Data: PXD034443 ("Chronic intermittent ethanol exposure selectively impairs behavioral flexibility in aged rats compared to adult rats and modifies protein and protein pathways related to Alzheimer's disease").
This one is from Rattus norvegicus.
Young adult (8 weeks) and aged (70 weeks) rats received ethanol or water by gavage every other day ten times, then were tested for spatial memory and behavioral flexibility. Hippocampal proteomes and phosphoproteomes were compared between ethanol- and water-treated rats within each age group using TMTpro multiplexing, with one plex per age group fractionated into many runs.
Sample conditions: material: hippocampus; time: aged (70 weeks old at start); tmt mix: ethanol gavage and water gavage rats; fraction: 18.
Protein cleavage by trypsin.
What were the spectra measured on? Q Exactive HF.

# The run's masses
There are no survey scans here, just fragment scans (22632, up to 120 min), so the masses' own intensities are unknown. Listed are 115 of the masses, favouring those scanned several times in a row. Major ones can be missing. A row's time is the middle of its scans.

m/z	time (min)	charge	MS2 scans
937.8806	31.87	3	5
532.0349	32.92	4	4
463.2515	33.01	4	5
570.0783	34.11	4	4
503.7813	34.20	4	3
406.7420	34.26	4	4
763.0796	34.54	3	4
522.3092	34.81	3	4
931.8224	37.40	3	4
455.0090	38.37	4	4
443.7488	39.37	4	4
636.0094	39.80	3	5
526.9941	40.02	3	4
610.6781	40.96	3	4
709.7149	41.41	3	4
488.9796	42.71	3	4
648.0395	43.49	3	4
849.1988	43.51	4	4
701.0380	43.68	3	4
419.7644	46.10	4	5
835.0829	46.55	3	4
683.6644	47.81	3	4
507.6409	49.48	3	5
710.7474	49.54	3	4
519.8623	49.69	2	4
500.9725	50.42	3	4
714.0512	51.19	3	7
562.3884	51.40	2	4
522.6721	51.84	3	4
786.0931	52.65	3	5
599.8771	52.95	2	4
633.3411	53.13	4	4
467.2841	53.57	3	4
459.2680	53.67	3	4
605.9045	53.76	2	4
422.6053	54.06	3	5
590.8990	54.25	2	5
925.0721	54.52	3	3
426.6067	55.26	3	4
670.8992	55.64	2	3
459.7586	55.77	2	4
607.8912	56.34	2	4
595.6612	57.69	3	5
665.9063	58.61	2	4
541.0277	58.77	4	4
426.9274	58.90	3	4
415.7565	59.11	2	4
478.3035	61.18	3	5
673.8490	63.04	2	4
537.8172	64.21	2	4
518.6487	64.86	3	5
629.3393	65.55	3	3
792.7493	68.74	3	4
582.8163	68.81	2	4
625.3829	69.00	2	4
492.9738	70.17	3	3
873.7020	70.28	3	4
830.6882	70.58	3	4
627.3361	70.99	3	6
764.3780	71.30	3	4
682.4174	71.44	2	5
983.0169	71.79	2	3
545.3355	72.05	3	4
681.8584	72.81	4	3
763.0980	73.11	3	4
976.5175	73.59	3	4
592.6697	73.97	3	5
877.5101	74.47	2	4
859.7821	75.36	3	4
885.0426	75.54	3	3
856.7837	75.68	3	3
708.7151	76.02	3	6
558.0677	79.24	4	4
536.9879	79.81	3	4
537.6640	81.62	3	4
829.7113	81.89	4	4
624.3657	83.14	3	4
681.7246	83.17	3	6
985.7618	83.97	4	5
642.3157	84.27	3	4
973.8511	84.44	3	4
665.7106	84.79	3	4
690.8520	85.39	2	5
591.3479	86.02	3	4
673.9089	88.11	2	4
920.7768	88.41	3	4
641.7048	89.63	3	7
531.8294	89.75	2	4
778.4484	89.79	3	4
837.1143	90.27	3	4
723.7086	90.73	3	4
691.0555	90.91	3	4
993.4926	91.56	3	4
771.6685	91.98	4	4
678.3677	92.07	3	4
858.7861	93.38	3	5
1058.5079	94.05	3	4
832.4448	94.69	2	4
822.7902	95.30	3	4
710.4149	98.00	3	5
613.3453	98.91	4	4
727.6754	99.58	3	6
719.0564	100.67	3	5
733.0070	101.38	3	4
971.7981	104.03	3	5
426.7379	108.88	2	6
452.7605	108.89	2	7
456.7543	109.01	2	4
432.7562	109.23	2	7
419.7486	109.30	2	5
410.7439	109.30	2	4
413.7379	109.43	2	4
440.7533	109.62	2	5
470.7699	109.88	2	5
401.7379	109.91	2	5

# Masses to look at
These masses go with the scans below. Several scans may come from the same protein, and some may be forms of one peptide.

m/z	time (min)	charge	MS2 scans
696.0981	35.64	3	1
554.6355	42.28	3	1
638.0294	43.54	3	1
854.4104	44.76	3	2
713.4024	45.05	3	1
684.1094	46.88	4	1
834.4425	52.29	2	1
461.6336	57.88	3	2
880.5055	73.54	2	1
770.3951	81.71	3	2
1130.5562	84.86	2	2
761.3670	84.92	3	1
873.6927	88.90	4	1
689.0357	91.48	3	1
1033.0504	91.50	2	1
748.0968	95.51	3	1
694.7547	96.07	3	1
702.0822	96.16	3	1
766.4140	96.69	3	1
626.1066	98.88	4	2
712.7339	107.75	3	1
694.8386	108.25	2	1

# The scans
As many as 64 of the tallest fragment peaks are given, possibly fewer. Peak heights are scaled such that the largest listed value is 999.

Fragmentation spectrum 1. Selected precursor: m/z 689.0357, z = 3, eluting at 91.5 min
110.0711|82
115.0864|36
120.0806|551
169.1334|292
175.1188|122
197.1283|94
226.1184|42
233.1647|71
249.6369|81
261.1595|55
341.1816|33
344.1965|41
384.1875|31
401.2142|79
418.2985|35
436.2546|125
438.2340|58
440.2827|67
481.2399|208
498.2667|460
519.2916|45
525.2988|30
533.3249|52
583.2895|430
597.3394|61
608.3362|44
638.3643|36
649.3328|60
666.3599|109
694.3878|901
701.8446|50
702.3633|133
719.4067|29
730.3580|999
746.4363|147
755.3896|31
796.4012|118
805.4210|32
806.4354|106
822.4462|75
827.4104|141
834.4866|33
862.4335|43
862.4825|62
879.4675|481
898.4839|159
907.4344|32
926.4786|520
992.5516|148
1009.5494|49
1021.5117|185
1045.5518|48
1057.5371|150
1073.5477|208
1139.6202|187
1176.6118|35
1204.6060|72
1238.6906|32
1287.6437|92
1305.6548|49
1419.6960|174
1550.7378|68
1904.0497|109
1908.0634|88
Leading candidate: [TMTpro]-MM[Oxidation]FPVFLGQPVPPER - very strong, 98%
Peak identities: 120.0806 -> imm(F) | 169.1334 -> internal PV-CO | 175.1188 -> y1 | 197.1283 -> internal PV | 226.1184 -> internal QP | 233.1647 -> internal FL-CO | 249.6369 -> y4++ | 261.1595 -> internal FL | 344.1965 -> internal FPV | 384.1875 -> y3-NH3 | 401.2142 -> y3 | 436.2546 -> b1 | 481.2399 -> y4-NH3 | 498.2667 -> y4 | 519.2916 -> b2-CH4SO | 583.2895 -> b2 | 597.3394 -> y5 | 666.3599 -> b3-CH4SO | 694.3878 -> y6 | 702.3633 -> a3 | 730.3580 -> b3 | 805.4210 -> y7-NH3 | 822.4462 -> y7 | 827.4104 -> b4 | 862.4335 -> y8-NH3 | 862.4825 -> b5-CH4SO | 879.4675 -> y8 | 898.4839 -> a5 | 926.4786 -> b5 | 992.5516 -> y9 | 1009.5494 -> b6-CH4SO | 1045.5518 -> a6 | 1073.5477 -> b6 | 1139.6202 -> y10 | 1238.6906 -> y11

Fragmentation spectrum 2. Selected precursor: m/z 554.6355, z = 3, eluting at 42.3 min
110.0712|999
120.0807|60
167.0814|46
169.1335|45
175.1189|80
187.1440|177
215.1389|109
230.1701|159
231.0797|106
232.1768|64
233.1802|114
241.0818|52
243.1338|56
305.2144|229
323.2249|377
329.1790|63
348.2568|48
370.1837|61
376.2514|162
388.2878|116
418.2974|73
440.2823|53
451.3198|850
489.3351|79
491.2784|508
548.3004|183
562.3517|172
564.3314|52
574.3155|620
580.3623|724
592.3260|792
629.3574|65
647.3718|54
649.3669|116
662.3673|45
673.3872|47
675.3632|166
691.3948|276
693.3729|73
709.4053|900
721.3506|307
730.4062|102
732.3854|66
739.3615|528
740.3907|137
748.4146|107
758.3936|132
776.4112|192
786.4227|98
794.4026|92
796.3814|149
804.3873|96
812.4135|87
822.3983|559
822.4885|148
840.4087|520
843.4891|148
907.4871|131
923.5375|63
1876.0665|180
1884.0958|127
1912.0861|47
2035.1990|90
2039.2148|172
Leading candidate: [TMTpro]-ADTM[Oxidation]TLEEK[TMTpro] - very strong, 99%
Peak identities: 187.1440 -> internal TL-CO | 215.1389 -> internal TL | 243.1338 -> internal LE | 305.2144 -> intact tag | 348.2568 -> a1 | 376.2514 -> b1 | 451.3198 -> y1 | 491.2784 -> b2 | 562.3517 -> y2-H2O | 564.3314 -> a3 | 574.3155 -> b3-H2O | 580.3623 -> y2 | 592.3260 -> b3 | 675.3632 -> b4-CH4SO | 691.3948 -> y3-H2O | 709.4053 -> y3 | 721.3506 -> b4-H2O | 739.3615 -> b4 | 776.4112 -> b5-CH4SO | 812.4135 -> a5 | 822.3983 -> b5-H2O | 822.4885 -> y4 | 840.4087 -> b5 | 923.5375 -> y5

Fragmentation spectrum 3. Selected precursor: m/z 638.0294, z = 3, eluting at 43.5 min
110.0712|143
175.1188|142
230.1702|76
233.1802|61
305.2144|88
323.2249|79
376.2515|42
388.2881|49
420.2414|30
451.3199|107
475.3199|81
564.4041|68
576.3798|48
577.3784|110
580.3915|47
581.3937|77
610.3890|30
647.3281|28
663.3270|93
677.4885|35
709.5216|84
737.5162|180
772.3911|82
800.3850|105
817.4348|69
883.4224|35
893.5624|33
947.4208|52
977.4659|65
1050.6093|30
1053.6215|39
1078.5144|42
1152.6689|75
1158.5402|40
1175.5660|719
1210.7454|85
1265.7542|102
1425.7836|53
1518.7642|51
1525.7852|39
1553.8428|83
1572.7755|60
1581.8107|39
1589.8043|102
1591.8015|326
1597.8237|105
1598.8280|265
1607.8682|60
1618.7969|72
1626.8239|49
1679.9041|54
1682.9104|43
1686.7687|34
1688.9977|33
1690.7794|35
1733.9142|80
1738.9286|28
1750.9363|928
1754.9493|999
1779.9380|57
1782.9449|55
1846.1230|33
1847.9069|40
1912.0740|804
Leading candidate: [TMTpro]-K[TMTpro]PTC[Carbamidomethyl]GLC[Carbamidomethyl]QLAR - very strong, 99%
Peak identities: 175.1188 -> y1 | 305.2144 -> intact tag | 647.3281 -> y5 | 709.5216 -> a1 | 737.5162 -> b1 | 817.4348 -> y7 | 977.4659 -> y8 | 1078.5144 -> y9 | 1152.6689 -> b5 | 1158.5402 -> y10-NH3 | 1175.5660 -> y10 | 1265.7542 -> b6 | 1425.7836 -> b7 | 1553.8428 -> b8 | 1912.0740 -> parent

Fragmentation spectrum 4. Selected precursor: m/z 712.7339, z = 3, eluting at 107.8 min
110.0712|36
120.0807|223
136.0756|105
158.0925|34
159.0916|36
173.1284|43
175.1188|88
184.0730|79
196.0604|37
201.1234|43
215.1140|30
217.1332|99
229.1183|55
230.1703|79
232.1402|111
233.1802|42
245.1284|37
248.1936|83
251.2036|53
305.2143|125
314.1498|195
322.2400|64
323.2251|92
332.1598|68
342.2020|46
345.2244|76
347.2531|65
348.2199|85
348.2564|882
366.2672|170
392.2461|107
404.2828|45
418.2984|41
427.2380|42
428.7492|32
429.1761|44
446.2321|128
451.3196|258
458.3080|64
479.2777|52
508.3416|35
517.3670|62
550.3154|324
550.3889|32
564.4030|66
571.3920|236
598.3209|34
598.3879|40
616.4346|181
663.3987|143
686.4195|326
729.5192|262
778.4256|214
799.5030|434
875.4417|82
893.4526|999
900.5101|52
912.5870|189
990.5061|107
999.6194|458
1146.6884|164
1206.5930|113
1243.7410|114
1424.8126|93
Leading candidate: [TMTpro]-SSALDDPFSILDLLLGR - very strong, 99%
Peak identities: 120.0807 -> imm(F) | 158.0925 -> y1-NH3 | 173.1284 -> internal SI-CO | 175.1188 -> y1 | 201.1234 -> internal SI | 215.1140 -> y2-NH3 | 217.1332 -> internal PF-CO | 229.1183 -> internal LD | 232.1402 -> y2 | 245.1284 -> internal PF | 305.2143 -> intact tag | 314.1498 -> internal PFS-H2O | 332.1598 -> internal PFS | 342.2020 -> internal ILD | 345.2244 -> y3 | 392.2461 -> b1 | 458.3080 -> y4 | 479.2777 -> b2 | 550.3154 -> b3 | 571.3920 -> y5 | 663.3987 -> b4 | 686.4195 -> y6 | 778.4256 -> b5 | 799.5030 -> y7 | 875.4417 -> b6-H2O | 893.4526 -> b6 | 912.5870 -> y8 | 990.5061 -> b7 | 999.6194 -> y9 | 1146.6884 -> y10 | 1206.5930 -> b9-H2O | 1243.7410 -> y11

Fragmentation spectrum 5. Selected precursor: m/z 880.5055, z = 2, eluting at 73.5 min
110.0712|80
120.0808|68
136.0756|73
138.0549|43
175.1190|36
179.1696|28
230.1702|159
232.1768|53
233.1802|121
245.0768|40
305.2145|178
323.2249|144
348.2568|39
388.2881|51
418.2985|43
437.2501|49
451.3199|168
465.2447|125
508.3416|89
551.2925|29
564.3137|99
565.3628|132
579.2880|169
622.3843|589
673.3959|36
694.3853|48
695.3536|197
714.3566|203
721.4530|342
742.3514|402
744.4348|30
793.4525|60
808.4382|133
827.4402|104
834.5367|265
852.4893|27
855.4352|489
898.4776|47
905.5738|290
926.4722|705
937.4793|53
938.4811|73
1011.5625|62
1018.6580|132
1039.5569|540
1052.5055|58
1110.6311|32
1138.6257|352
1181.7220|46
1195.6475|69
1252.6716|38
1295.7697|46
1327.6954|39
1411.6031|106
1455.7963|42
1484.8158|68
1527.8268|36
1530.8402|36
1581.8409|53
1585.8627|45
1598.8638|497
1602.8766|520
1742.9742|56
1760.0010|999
Leading candidate: [TMTpro]-C[Carbamidomethyl]NYLALVGGGK[TMTpro] - very strong, 99%
Peak identities: 136.0756 -> imm(Y) | 305.2145 -> intact tag | 437.2501 -> a1 | 451.3199 -> y1 | 465.2447 -> b1 | 508.3416 -> y2 | 551.2925 -> a2 | 565.3628 -> y3 | 579.2880 -> b2 | 622.3843 -> y4 | 714.3566 -> a3 | 721.4530 -> y5 | 742.3514 -> b3 | 827.4402 -> a4 | 834.5367 -> y6 | 855.4352 -> b4 | 898.4776 -> a5 | 905.5738 -> y7 | 926.4722 -> b5 | 1011.5625 -> a6 | 1018.6580 -> y8 | 1039.5569 -> b6 | 1110.6311 -> a7 | 1138.6257 -> b7 | 1181.7220 -> y9 | 1195.6475 -> b8 | 1252.6716 -> b9 | 1295.7697 -> y10 | 1760.0010 -> parent

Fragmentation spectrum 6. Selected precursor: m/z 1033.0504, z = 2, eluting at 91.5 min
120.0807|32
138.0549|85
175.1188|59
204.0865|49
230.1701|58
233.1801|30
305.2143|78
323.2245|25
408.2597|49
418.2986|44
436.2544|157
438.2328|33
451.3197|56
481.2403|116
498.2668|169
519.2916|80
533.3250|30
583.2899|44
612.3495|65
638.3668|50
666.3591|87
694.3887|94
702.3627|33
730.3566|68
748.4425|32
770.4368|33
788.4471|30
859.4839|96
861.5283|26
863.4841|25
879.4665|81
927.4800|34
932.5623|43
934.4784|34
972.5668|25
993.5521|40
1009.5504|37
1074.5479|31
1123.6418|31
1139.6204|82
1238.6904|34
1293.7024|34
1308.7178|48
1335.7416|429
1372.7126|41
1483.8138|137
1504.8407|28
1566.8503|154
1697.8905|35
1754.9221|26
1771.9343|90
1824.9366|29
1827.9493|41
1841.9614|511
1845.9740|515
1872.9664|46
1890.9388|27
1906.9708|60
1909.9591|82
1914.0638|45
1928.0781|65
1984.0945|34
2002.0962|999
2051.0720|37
Same neutral mass as scan 1, at another charge and at about the same time. Recurring here: that scan's b2, b3, y1, y4, y6, y8, y10 and y11.
Leading candidate: [TMTpro]-MM[Oxidation]FPVFLGQPVPPER - strong, 95%
Peak identities: 120.0807 -> imm(F) | 175.1188 -> y1 | 305.2143 -> intact tag | 408.2597 -> a1 | 436.2544 -> b1 | 481.2403 -> y4-NH3 | 498.2668 -> y4 | 519.2916 -> b2-CH4SO | 583.2899 -> b2 | 666.3591 -> b3-CH4SO | 694.3887 -> y6 | 702.3627 -> a3 | 730.3566 -> b3 | 879.4665 -> y8 | 1009.5504 -> b6-CH4SO | 1139.6204 -> y10 | 1238.6904 -> y11 | 1335.7416 -> y12 | 1872.9664 -> b14-H2O

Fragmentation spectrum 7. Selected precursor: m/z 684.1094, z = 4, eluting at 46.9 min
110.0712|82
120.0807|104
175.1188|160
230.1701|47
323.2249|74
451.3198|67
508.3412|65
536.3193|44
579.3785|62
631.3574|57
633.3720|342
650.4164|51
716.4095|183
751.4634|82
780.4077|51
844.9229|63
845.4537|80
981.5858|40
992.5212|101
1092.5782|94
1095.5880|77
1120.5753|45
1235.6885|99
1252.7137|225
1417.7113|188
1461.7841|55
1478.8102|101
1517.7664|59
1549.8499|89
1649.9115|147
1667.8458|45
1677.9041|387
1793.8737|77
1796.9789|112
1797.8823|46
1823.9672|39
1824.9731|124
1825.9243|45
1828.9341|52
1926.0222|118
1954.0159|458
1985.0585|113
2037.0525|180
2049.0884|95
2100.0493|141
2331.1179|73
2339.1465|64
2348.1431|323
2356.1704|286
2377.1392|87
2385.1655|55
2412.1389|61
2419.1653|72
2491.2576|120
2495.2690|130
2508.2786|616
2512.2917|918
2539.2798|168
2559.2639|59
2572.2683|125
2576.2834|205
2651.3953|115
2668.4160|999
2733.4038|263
Leading candidate: [TMTpro]-EK[TMTpro]DRDPEAQFEM[Oxidation]PYVVR - very strong, 99%
Peak identities: 120.0807 -> imm(F) | 175.1188 -> y1 | 536.3193 -> y4 | 633.3720 -> y5 | 716.4095 -> y6-CH4SO | 780.4077 -> y6 | 845.4537 -> y7-CH4SO | 981.5858 -> b3 | 992.5212 -> y8-CH4SO | 1120.5753 -> y9-CH4SO | 1235.6885 -> b5-NH3 | 1252.7137 -> b5 | 1417.7113 -> y12-CH4SO | 1461.7841 -> b7-NH3 | 1478.8102 -> b7 | 1549.8499 -> b8 | 1649.9115 -> a9 | 1677.9041 -> b9 | 1796.9789 -> a10 | 1824.9731 -> b10 | 1926.0222 -> a11 | 1954.0159 -> b11 | 2037.0525 -> b12-CH4SO | 2733.4038 -> parent

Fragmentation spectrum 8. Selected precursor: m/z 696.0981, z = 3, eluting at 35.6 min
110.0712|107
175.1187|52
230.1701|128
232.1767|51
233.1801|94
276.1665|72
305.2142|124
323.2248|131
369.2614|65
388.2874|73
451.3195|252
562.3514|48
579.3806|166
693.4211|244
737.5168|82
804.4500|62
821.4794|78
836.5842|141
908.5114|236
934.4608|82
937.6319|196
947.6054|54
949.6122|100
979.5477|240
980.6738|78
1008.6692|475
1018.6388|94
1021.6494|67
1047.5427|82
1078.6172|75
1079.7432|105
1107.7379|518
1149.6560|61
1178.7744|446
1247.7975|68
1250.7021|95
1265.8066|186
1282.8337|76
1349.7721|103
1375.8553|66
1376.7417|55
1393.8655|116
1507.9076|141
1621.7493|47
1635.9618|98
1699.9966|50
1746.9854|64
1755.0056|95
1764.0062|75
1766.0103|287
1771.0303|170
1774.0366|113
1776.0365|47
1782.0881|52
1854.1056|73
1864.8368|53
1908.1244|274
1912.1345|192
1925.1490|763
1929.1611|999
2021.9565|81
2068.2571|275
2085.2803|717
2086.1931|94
Leading candidate: [TMTpro]-K[TMTpro]VTAVASQNQK[TMTpro] - very strong, 99%
Peak identities: 305.2142 -> intact tag | 369.2614 -> b1++ | 451.3195 -> y1 | 562.3514 -> y2-NH3 | 579.3806 -> y2 | 693.4211 -> y3 | 737.5168 -> b1 | 804.4500 -> y4-NH3 | 821.4794 -> y4 | 836.5842 -> b2 | 908.5114 -> y5 | 937.6319 -> b3 | 979.5477 -> y6 | 980.6738 -> a4 | 1008.6692 -> b4 | 1078.6172 -> y7 | 1079.7432 -> a5 | 1107.7379 -> b5 | 1149.6560 -> y8 | 1178.7744 -> b6 | 1247.7975 -> b7-H2O | 1250.7021 -> y9 | 1265.8066 -> b7 | 1349.7721 -> y10 | 1375.8553 -> b8-H2O | 1393.8655 -> b8 | 1507.9076 -> b9 | 1635.9618 -> b10

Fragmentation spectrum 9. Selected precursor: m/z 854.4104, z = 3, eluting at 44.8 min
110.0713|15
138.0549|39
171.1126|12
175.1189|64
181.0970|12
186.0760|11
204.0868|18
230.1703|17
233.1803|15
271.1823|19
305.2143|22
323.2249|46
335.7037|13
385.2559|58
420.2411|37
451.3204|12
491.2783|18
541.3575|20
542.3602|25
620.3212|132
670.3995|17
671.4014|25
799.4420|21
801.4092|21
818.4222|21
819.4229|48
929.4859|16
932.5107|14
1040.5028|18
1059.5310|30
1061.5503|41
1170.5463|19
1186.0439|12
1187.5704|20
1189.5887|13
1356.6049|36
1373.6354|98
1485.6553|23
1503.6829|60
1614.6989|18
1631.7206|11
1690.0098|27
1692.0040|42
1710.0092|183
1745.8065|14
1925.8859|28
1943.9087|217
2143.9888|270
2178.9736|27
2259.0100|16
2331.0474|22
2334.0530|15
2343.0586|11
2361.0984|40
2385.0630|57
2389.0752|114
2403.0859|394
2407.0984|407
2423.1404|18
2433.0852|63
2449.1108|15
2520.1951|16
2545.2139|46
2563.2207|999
Leading candidate: [TMTpro]-DAEPTLEEGEEEEEERPLR - strong, 90%
Peak identities: 175.1189 -> y1 | 271.1823 -> y4++ | 305.2143 -> intact tag | 335.7037 -> y5++ | 385.2559 -> y3 | 420.2411 -> b1 | 491.2783 -> b2 | 541.3575 -> y4 | 620.3212 -> b3 | 670.3995 -> y5 | 799.4420 -> y6 | 818.4222 -> b5 | 1040.5028 -> y8-NH3 | 1189.5887 -> b8

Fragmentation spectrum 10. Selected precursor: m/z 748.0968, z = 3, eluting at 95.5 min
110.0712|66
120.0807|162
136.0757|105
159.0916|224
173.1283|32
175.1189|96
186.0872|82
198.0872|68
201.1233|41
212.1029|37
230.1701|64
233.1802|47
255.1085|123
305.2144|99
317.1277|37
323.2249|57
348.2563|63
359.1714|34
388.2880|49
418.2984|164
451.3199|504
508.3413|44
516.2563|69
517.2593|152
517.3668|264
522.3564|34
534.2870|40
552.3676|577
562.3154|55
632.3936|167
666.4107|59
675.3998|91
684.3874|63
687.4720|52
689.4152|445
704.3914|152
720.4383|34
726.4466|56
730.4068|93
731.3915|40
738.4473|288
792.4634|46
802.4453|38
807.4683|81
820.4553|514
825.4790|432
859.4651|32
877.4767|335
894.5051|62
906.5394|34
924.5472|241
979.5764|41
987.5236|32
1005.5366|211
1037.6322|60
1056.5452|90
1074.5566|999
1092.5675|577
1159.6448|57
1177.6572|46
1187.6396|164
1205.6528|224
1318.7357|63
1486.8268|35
Leading candidate: [TMTpro]-LVN[Deamidated]GMGQSLIVSWTK[TMTpro] - very strong, 99%
Peak identities: 159.0916 -> imm(W) | 173.1283 -> internal SL-CO | 186.0872 -> internal GQ | 201.1233 -> internal SL | 305.2144 -> intact tag | 317.1277 -> internal MGQ | 418.2984 -> b1 | 451.3199 -> y1 | 517.3668 -> b2 | 552.3676 -> y2 | 632.3936 -> b3 | 689.4152 -> b4 | 720.4383 -> y3-H2O | 738.4473 -> y3 | 792.4634 -> a5 | 802.4453 -> b5-H2O | 807.4683 -> y4-H2O | 820.4553 -> b5 | 825.4790 -> y4 | 859.4651 -> b6-H2O | 877.4767 -> b6 | 906.5394 -> y5-H2O | 924.5472 -> y5 | 987.5236 -> b7-H2O | 1005.5366 -> b7 | 1037.6322 -> y6 | 1074.5566 -> b8-H2O | 1092.5675 -> b8 | 1177.6572 -> a9 | 1187.6396 -> b9-H2O | 1205.6528 -> b9 | 1318.7357 -> b10 | 1486.8268 -> b12-H2O

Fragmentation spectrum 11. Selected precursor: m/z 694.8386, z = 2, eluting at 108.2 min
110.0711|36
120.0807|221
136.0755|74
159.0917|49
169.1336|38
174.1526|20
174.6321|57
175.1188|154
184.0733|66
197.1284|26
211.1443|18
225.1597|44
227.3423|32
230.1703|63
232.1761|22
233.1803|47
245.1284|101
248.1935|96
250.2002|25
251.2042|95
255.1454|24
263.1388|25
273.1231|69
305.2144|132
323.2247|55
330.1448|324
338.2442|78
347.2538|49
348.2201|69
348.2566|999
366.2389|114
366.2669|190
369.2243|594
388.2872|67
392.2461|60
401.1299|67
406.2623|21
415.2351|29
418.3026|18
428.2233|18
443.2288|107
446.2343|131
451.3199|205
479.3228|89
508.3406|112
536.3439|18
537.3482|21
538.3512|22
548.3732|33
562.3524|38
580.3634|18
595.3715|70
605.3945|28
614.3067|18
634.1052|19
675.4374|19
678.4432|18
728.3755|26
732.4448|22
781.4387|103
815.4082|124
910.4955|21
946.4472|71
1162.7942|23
Leading candidate: no reliable match

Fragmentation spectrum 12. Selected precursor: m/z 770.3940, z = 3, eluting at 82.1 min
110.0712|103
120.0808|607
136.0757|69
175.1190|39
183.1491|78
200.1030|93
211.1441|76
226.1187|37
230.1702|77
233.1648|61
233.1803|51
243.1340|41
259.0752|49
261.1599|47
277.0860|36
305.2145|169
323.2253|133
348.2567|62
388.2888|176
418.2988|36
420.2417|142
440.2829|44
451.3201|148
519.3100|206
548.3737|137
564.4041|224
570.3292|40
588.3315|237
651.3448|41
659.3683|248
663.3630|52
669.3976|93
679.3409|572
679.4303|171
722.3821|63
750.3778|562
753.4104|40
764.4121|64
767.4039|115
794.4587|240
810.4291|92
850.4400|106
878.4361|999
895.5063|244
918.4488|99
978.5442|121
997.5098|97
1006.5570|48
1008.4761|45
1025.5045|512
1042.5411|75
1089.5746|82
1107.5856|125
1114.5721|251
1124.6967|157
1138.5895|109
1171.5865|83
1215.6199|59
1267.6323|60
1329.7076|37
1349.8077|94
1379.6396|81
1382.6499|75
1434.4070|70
Leading candidate: [TMTpro]-DVC[Carbamidomethyl]AQFLEM[Oxidation]TDDK[TMTpro]L - very strong, 99%
Peak identities: 120.0808 -> imm(F) | 200.1030 -> internal AQ | 233.1648 -> internal FL-CO | 243.1340 -> internal LE | 259.0752 -> internal EM[Oxidation]-H2O | 261.1599 -> internal FL | 277.0860 -> internal EM[Oxidation] | 305.2145 -> intact tag | 420.2417 -> b1 | 519.3100 -> b2 | 564.4041 -> y2 | 651.3448 -> a3 | 663.3630 -> internal DDK[TMTpro] | 679.3409 -> b3 | 679.4303 -> y3 | 722.3821 -> a4 | 750.3778 -> b4 | 764.4121 -> internal TDDK[TMTpro] | 794.4587 -> y4 | 850.4400 -> a5 | 878.4361 -> b5 | 895.5063 -> y5 | 978.5442 -> y6-CH4SO | 997.5098 -> a6 | 1008.4761 -> b6-NH3 | 1025.5045 -> b6 | 1042.5411 -> y6 | 1107.5856 -> y7-CH4SO | 1138.5895 -> b7 | 1171.5865 -> y7 | 1267.6323 -> b8

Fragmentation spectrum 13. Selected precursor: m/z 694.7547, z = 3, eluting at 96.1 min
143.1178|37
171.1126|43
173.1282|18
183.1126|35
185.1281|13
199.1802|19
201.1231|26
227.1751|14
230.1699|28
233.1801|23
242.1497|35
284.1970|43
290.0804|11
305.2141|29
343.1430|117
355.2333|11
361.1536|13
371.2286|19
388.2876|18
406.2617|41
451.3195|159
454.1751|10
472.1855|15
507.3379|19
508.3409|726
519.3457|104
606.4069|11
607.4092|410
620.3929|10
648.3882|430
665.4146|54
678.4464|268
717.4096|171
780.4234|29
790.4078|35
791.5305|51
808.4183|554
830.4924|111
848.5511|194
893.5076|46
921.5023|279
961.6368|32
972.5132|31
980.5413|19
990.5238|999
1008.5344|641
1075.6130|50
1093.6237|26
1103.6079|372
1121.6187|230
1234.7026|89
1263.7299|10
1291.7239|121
Leading candidate: [TMTpro]-TIEC[Carbamidomethyl]ISLIGLAVGK[TMTpro] - very strong, 99%
Peak identities: 143.1178 -> internal IG-CO | 171.1126 -> internal IG | 173.1282 -> internal IS-CO | 183.1126 -> internal IS-H2O | 185.1281 -> internal LA | 199.1802 -> internal LI-CO | 201.1231 -> internal IS | 227.1751 -> internal LI | 242.1497 -> internal GLA | 284.1970 -> internal LIG | 290.0804 -> internal EC[Carbamidomethyl] | 305.2141 -> intact tag | 343.1430 -> internal C[Carbamidomethyl]IS-H2O | 355.2333 -> internal IGLA | 361.1536 -> internal C[Carbamidomethyl]IS | 371.2286 -> internal SLIG | 406.2617 -> b1 | 451.3195 -> y1 | 508.3409 -> y2 | 519.3457 -> b2 | 607.4092 -> y3 | 620.3929 -> a3 | 648.3882 -> b3 | 678.4464 -> y4 | 780.4234 -> a4 | 790.4078 -> b4-H2O | 791.5305 -> y5 | 808.4183 -> b4 | 830.4924 -> y13-NH3++ | 848.5511 -> y6 | 893.5076 -> a5 | 921.5023 -> b5 | 961.6368 -> y7 | 980.5413 -> a6 | 990.5238 -> b6-H2O | 1008.5344 -> b6 | 1093.6237 -> a7 | 1103.6079 -> b7-H2O | 1121.6187 -> b7 | 1234.7026 -> b8 | 1263.7299 -> a9 | 1291.7239 -> b9

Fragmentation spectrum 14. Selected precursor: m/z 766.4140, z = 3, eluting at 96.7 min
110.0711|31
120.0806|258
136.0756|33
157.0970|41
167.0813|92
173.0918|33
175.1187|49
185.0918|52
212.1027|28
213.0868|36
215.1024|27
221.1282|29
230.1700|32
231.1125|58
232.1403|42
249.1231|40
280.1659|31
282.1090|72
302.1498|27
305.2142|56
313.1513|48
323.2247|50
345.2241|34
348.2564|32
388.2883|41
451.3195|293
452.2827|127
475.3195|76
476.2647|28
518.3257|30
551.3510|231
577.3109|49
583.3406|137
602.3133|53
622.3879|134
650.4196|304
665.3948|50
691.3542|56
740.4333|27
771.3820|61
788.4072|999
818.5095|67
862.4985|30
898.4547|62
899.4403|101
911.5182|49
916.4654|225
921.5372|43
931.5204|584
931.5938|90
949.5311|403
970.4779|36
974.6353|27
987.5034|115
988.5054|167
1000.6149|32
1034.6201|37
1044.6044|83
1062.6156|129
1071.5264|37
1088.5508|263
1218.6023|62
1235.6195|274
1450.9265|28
Leading candidate: [TMTpro]-FVVDPSIFTAQPNTMLGR - very strong, 99%
Peak identities: 120.0806 -> imm(F) | 157.0970 -> internal PS-CO | 167.0813 -> internal PS-H2O | 173.0918 -> internal TA | 175.1187 -> y1 | 185.0918 -> internal PS | 212.1027 -> internal PN | 213.0868 -> internal DP | 215.1024 -> internal VD | 221.1282 -> internal FT-CO | 231.1125 -> internal FT-H2O | 232.1403 -> y2 | 249.1231 -> internal FT | 305.2142 -> intact tag | 313.1513 -> internal PNT | 345.2241 -> y3 | 452.2827 -> b1 | 476.2647 -> y4 | 551.3510 -> b2 | 577.3109 -> y5 | 650.4196 -> b3 | 691.3542 -> y6 | 771.3820 -> y7-NH3 | 788.4072 -> y7 | 862.4985 -> b5 | 898.4547 -> y8-H2O | 899.4403 -> y8-NH3 | 916.4654 -> y8 | 921.5372 -> a6 | 931.5204 -> b6-H2O | 949.5311 -> b6 | 970.4779 -> y9-NH3 | 987.5034 -> y9 | 1034.6201 -> a7 | 1044.6044 -> b7-H2O | 1062.6156 -> b7 | 1071.5264 -> y10-NH3 | 1088.5508 -> y10 | 1218.6023 -> y11-NH3 | 1235.6195 -> y11

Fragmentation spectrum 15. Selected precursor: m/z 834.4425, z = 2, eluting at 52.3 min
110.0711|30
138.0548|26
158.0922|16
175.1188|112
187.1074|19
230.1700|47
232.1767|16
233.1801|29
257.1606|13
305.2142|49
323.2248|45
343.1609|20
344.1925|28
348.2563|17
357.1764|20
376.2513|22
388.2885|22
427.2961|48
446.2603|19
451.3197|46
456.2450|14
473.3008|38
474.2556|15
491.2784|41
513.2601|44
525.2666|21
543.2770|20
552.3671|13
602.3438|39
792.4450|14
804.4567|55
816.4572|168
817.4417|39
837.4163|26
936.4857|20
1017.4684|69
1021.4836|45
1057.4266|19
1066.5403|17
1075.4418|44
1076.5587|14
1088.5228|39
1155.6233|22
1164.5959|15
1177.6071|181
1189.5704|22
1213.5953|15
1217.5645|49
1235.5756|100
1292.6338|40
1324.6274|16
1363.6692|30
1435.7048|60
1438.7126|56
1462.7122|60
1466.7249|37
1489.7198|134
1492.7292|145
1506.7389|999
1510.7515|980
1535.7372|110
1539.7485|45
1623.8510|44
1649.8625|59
Leading candidate: [TMTpro]-ADTMTLEEK[TMTpro] plus a sodium ion in place of a proton (+21.982 Da), site not determined - weak, 40% or something else - weak, 60%
Peak identities: 305.2142 -> intact tag | 348.2563 -> a1 | 376.2513 -> b1 | 451.3197 -> y1 | 491.2784 -> b2 | 1076.5587 -> y6 | 1088.5228 -> b7 | 1177.6071 -> y7 | 1189.5704 -> a8 | 1217.5645 -> b8 | 1292.6338 -> y8

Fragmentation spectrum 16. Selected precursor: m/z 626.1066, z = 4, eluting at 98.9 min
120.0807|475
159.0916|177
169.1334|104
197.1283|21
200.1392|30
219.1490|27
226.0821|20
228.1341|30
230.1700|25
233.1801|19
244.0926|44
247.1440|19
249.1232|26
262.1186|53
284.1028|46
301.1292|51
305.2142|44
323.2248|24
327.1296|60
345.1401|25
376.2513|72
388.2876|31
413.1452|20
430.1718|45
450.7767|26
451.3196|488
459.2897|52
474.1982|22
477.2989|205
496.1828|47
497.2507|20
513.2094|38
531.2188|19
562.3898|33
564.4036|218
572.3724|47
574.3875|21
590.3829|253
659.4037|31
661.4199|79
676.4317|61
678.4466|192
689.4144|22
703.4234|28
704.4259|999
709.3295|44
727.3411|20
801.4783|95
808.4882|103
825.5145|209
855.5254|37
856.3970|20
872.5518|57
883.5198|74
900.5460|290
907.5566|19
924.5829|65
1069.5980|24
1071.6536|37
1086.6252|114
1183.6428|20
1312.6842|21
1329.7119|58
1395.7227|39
Leading candidate: [TMTpro]-ATLNPVWNETFVFNLK[TMTpro] - very strong, 99%
Peak identities: 120.0807 -> imm(F) | 159.0916 -> imm(W) | 169.1334 -> internal PV-CO | 197.1283 -> internal PV | 200.1392 -> internal LN-CO | 219.1490 -> internal FV-CO | 226.0821 -> internal NE-H2O | 228.1341 -> internal LN | 244.0926 -> internal NE | 247.1440 -> internal FV | 249.1232 -> internal TF | 262.1186 -> internal FN | 301.1292 -> internal WN | 305.2142 -> intact tag | 327.1296 -> internal NET-H2O | 345.1401 -> internal NET | 376.2513 -> b1 | 430.1718 -> internal WNE | 451.3196 -> y1 | 459.2897 -> b2-H2O | 477.2989 -> b2 | 497.2507 -> internal NPVW | 531.2188 -> internal WNET | 562.3898 -> a3 | 564.4036 -> y2 | 572.3724 -> b3-H2O | 590.3829 -> b3 | 661.4199 -> y3-NH3 | 676.4317 -> a4 | 678.4466 -> y3 | 704.4259 -> b4 | 727.3411 -> internal PVWNET | 801.4783 -> b5 | 808.4882 -> y4-NH3 | 825.5145 -> y4 | 872.5518 -> a6 | 883.5198 -> b6-NH3 | 900.5460 -> b6 | 907.5566 -> y5-NH3 | 924.5829 -> y5 | 1069.5980 -> b7-NH3 | 1071.6536 -> y6 | 1086.6252 -> b7 | 1183.6428 -> b8-NH3 | 1312.6842 -> b9-NH3 | 1329.7119 -> b9

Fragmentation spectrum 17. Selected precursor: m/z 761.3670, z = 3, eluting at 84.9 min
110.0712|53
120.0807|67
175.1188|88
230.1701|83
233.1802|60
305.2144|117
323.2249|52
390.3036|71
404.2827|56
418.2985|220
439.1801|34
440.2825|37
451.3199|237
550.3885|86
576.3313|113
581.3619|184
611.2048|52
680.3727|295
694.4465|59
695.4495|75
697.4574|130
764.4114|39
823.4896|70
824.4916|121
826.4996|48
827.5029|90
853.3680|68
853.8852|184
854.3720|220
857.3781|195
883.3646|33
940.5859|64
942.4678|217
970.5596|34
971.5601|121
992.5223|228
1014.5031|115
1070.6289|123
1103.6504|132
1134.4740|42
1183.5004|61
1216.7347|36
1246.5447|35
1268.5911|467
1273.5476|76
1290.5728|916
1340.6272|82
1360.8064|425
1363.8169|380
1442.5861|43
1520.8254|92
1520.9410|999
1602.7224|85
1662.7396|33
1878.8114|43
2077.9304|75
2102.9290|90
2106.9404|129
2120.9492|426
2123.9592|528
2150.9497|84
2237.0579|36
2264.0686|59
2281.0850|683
Leading candidate: [TMTpro]-VGDTSLDPNDFDFTVTGR + a sodium ion in place of a proton (+21.982 Da) (site open) - weak, 40% or something else - weak, 60%
Peak identities: 120.0807 -> imm(F) | 175.1188 -> y1 | 305.2144 -> intact tag | 404.2827 -> b1 | 576.3313 -> b3 | 680.3727 -> y6 | 764.4114 -> b5 | 853.8852 -> y15++ | 942.4678 -> y8 | 1014.5031 -> b7 | 1268.5911 -> y11 | 1340.6272 -> b10 | 1602.7224 -> b12 | 1878.8114 -> y17

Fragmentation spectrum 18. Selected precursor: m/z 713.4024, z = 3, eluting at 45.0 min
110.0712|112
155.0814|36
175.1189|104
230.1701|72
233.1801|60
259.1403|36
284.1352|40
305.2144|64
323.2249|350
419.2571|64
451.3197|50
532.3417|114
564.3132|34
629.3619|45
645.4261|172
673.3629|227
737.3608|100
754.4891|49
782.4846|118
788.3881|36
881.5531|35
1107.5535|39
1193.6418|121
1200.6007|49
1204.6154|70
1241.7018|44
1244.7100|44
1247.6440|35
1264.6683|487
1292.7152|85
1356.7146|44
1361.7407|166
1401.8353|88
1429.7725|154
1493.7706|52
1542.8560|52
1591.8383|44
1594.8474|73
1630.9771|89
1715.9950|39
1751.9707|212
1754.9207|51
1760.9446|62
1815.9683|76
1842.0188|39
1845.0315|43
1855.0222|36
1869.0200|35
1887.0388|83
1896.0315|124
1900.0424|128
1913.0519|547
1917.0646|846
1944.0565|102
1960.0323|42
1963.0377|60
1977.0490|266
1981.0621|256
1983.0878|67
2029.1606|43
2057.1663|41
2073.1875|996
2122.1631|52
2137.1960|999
Leading candidate: no reliable match

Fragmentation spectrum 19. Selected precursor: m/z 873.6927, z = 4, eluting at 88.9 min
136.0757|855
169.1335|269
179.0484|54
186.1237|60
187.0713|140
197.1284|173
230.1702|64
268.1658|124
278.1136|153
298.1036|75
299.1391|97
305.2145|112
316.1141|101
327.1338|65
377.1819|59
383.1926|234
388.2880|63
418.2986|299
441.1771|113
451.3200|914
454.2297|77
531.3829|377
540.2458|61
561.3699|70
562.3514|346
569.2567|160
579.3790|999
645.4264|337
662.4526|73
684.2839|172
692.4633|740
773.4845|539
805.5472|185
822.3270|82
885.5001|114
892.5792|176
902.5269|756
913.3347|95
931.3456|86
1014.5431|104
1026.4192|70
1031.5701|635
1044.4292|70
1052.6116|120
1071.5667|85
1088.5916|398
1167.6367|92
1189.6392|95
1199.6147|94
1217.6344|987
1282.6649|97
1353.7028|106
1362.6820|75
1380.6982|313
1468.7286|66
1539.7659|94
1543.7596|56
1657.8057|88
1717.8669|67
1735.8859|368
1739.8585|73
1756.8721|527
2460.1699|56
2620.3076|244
Leading candidate: [TMTpro]-LLNQEEGEYYNVPVADADN[Deamidated]C[Carbamidomethyl]SLLQK[TMTpro] - very strong, 99%
Peak identities: 136.0757 -> imm(Y) | 169.1335 -> internal VP-CO | 187.0713 -> internal EG | 197.1284 -> internal VP | 268.1658 -> internal PVA | 278.1136 -> internal YN | 298.1036 -> internal EEG-H2O | 299.1391 -> internal YY-CO | 305.2145 -> intact tag | 316.1141 -> internal EEG | 327.1338 -> internal YY | 377.1819 -> internal YNV | 383.1926 -> internal PVAD | 418.2986 -> b1 | 441.1771 -> internal YYN | 451.3200 -> y1 | 454.2297 -> internal PVADA | 531.3829 -> b2 | 540.2458 -> internal YYNV | 561.3699 -> y2-H2O | 562.3514 -> y2-NH3 | 569.2567 -> internal PVADAD | 579.3790 -> y2 | 645.4264 -> b3 | 692.4633 -> y3 | 773.4845 -> b4 | 805.5472 -> y4 | 885.5001 -> b5-NH3 | 892.5792 -> y5 | 902.5269 -> b5 | 1014.5431 -> b6-NH3 | 1031.5701 -> b6 | 1052.6116 -> y6 | 1071.5667 -> b7-NH3 | 1088.5916 -> b7 | 1167.6367 -> y7 | 1189.6392 -> a8 | 1199.6147 -> b8-H2O | 1217.6344 -> b8 | 1282.6649 -> y8 | 1353.7028 -> y9 | 1362.6820 -> b9-H2O | 1380.6982 -> b9 | 1468.7286 -> y10 | 1539.7659 -> y11 | 1543.7596 -> b10 | 1657.8057 -> b11 | 1717.8669 -> y13-H2O | 1735.8859 -> y13 | 1739.8585 -> b12-NH3 | 1756.8721 -> b12

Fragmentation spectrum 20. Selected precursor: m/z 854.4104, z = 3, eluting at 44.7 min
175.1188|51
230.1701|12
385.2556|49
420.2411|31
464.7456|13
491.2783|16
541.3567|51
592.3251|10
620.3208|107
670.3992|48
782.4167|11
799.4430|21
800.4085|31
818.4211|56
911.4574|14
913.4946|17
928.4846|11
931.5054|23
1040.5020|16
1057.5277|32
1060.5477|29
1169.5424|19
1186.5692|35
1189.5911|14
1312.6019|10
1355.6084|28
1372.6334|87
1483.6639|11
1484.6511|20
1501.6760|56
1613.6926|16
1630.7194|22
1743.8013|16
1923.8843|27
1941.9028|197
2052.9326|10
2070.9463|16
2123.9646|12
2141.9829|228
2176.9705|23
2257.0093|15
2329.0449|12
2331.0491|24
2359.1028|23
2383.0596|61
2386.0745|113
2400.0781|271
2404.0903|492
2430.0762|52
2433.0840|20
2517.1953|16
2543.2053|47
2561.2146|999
Same precursor as scan 9 and at about the same time. The peaks in common include that scan's b3, b5, b8, y1, y3, y4, y5 and y6.
Leading candidate: [TMTpro]-DAEPTLEEGEEEEEERPLR - very strong, 99%
Peak identities: 175.1188 -> y1 | 385.2556 -> y3 | 420.2411 -> b1 | 464.7456 -> y7++ | 491.2783 -> b2 | 541.3567 -> y4 | 592.3251 -> a3 | 620.3208 -> b3 | 670.3992 -> y5 | 782.4167 -> y6-NH3 | 799.4430 -> y6 | 800.4085 -> b5-H2O | 818.4211 -> b5 | 911.4574 -> y7-NH3 | 913.4946 -> b6-H2O | 928.4846 -> y7 | 931.5054 -> b6 | 1040.5020 -> y8-NH3 | 1057.5277 -> y8 | 1060.5477 -> b7 | 1169.5424 -> y9-NH3 | 1186.5692 -> y9 | 1189.5911 -> b8 | 1355.6084 -> y11-NH3 | 1372.6334 -> y11 | 1483.6639 -> y12-H2O | 1484.6511 -> y12-NH3 | 1501.6760 -> y12 | 1613.6926 -> y13-NH3 | 1630.7194 -> y13 | 1743.8013 -> y14 | 1923.8843 -> y16-H2O | 1941.9028 -> y16 | 2052.9326 -> y17-H2O | 2070.9463 -> y17 | 2123.9646 -> y18-H2O | 2141.9829 -> y18 | 2176.9705 -> b16 | 2257.0093 -> b17-NH3 | 2561.2146 -> parent

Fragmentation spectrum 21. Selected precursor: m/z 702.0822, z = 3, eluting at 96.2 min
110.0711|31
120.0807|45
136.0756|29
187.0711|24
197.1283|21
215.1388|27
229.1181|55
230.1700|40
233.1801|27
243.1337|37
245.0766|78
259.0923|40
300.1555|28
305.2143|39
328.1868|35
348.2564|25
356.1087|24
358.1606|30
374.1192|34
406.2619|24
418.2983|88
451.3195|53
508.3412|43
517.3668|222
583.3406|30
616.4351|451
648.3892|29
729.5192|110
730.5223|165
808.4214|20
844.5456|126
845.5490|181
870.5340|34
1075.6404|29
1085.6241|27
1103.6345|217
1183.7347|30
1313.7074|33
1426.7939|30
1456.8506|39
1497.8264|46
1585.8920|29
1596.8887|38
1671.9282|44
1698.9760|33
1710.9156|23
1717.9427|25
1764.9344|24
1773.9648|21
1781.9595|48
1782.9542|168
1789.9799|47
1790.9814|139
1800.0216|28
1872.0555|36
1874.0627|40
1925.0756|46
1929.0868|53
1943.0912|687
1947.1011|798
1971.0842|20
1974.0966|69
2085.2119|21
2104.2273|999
Leading candidate: not identified

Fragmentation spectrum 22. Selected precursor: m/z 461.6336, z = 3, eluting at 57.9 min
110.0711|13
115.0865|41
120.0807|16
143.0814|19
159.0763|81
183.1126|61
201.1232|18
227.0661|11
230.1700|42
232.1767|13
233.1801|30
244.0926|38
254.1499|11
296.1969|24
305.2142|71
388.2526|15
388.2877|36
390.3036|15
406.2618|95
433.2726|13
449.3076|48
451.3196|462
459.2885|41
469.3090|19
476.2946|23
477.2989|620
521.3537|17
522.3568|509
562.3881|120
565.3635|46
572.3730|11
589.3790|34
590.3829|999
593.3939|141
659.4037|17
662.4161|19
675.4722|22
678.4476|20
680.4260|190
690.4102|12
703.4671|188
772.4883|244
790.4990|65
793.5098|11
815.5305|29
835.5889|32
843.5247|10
Leading candidate: [TMTpro]-TALLSAAK[TMTpro] - very strong, 99%
Peak identities: 115.0865 -> internal AA-CO | 143.0814 -> internal AA | 159.0763 -> internal SA | 183.1126 -> internal LS-H2O | 201.1232 -> internal LS | 305.2142 -> intact tag | 388.2526 -> y5-H2O++ | 406.2618 -> b1 | 449.3076 -> a2 | 451.3196 -> y1 | 459.2885 -> b2-H2O | 477.2989 -> b2 | 522.3568 -> y2 | 562.3881 -> a3 | 572.3730 -> b3-H2O | 590.3829 -> b3 | 593.3939 -> y3 | 662.4161 -> y4-H2O | 675.4722 -> a4 | 680.4260 -> y4 | 703.4671 -> b4 | 772.4883 -> b5-H2O | 790.4990 -> b5 | 793.5098 -> y5 | 843.5247 -> b6-H2O

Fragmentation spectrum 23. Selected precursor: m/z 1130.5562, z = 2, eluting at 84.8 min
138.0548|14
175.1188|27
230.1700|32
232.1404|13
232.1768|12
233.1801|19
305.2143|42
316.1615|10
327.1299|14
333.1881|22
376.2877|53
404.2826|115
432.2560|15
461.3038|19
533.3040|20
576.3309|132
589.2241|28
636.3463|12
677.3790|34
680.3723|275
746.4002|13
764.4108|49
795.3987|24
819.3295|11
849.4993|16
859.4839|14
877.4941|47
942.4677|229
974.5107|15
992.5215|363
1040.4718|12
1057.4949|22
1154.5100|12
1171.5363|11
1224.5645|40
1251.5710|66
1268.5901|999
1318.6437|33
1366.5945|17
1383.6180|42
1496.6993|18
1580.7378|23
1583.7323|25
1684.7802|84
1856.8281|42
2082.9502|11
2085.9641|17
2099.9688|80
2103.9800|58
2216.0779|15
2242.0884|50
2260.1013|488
Leading candidate: [TMTpro]-VGDTSLDPNDFDFTVTGR - very strong, 99%
Peak identities: 175.1188 -> y1 | 232.1404 -> y2 | 305.2143 -> intact tag | 316.1615 -> y3-NH3 | 327.1299 -> internal DPN | 333.1881 -> y3 | 376.2877 -> a1 | 404.2826 -> b1 | 432.2560 -> y4 | 461.3038 -> b2 | 533.3040 -> y5 | 576.3309 -> b3 | 589.2241 -> internal PNDFD | 677.3790 -> b4 | 680.3723 -> y6 | 746.4002 -> b5-H2O | 764.4108 -> b5 | 795.3987 -> y7 | 849.4993 -> a6 | 859.4839 -> b6-H2O | 877.4941 -> b6 | 942.4677 -> y8 | 974.5107 -> b7-H2O | 992.5215 -> b7 | 1040.4718 -> y9-NH3 | 1057.4949 -> y9 | 1154.5100 -> y10-NH3 | 1171.5363 -> y10 | 1251.5710 -> y11-NH3 | 1268.5901 -> y11 | 1318.6437 -> b10 | 1366.5945 -> y12-NH3 | 1383.6180 -> y12 | 1496.6993 -> y13 | 1580.7378 -> b12 | 1583.7323 -> y14 | 1684.7802 -> y15 | 1856.8281 -> y17 | 2260.1013 -> parent

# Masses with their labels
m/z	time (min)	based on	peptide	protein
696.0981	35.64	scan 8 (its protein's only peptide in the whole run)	[TMTpro]-K[TMTpro]VTAVASQNQK[TMTpro]	Tmem214 (rests on one peptide)
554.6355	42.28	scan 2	[TMTpro]-ADTM[Oxidation]TLEEK[TMTpro]	Septin3
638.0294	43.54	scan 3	[TMTpro]-K[TMTpro]PTC[Carbamidomethyl]GLC[Carbamidomethyl]QLAR	Dagla
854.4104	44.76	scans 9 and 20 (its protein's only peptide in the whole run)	[TMTpro]-DAEPTLEEGEEEEEERPLR	Sowahc (rests on one peptide)
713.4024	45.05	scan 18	no label	-
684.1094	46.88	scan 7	[TMTpro]-EK[TMTpro]DRDPEAQFEM[Oxidation]PYVVR	Prmt5
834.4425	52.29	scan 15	[TMTpro]-ADTMTLEEK[TMTpro] plus a sodium ion in place of a proton (+21.982 Da), site not determined (only a guess)	Septin3, if the peptide is right
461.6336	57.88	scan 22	[TMTpro]-TALLSAAK[TMTpro]	Dagla
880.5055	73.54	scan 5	[TMTpro]-C[Carbamidomethyl]NYLALVGGGK[TMTpro]	Wdr45b
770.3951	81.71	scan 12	[TMTpro]-DVC[Carbamidomethyl]AQFLEM[Oxidation]TDDK[TMTpro]L	Wdr45b
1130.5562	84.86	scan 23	[TMTpro]-VGDTSLDPNDFDFTVTGR	Mecp2
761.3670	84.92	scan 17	[TMTpro]-VGDTSLDPNDFDFTVTGR plus a sodium ion in place of a proton (+21.982 Da), site not determined (only a guess)	Mecp2, if the peptide is right
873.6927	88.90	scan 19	[TMTpro]-LLNQEEGEYYNVPVADADN[Deamidated]C[Carbamidomethyl]SLLQK[TMTpro]	Prkcg
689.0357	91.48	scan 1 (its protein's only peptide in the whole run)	[TMTpro]-MM[Oxidation]FPVFLGQPVPPER	Gstt3 (rests on one peptide)
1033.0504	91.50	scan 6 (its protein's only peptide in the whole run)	[TMTpro]-MM[Oxidation]FPVFLGQPVPPER	Gstt3 (rests on one peptide)
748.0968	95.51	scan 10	[TMTpro]-LVN[Deamidated]GMGQSLIVSWTK[TMTpro]	Xpot
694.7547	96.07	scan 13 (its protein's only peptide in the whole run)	[TMTpro]-TIEC[Carbamidomethyl]ISLIGLAVGK[TMTpro]	Ipo5 (rests on one peptide)
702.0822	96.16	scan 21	no label	-
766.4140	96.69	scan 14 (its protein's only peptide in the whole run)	[TMTpro]-FVVDPSIFTAQPNTMLGR	Btbd10 (rests on one peptide)
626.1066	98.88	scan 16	[TMTpro]-ATLNPVWNETFVFNLK[TMTpro]	Prkcg
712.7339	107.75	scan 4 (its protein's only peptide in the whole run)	[TMTpro]-SSALDDPFSILDLLLGR	Hax1 (rests on one peptide)
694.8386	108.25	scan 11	no label	-

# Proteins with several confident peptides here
- Scans 3 and 22: 2 peptides of Diacylglycerol lipase-alpha (Dagla, Q5YLM1). These scans cover residues 312-322 and 672-679 of its 1044 residues.
- Scans 5 and 12: 2 peptides of WD repeat domain phosphoinositide-interacting protein 3 (Wdr45b, Q2MCP5). These scans cover residues 63-73 and 331-344 of its 344 residues.
- Scans 16 and 19: 2 peptides of Protein kinase C gamma type (Prkcg, P63319). These scans cover residues 217-232 and 277-301 of its 697 residues.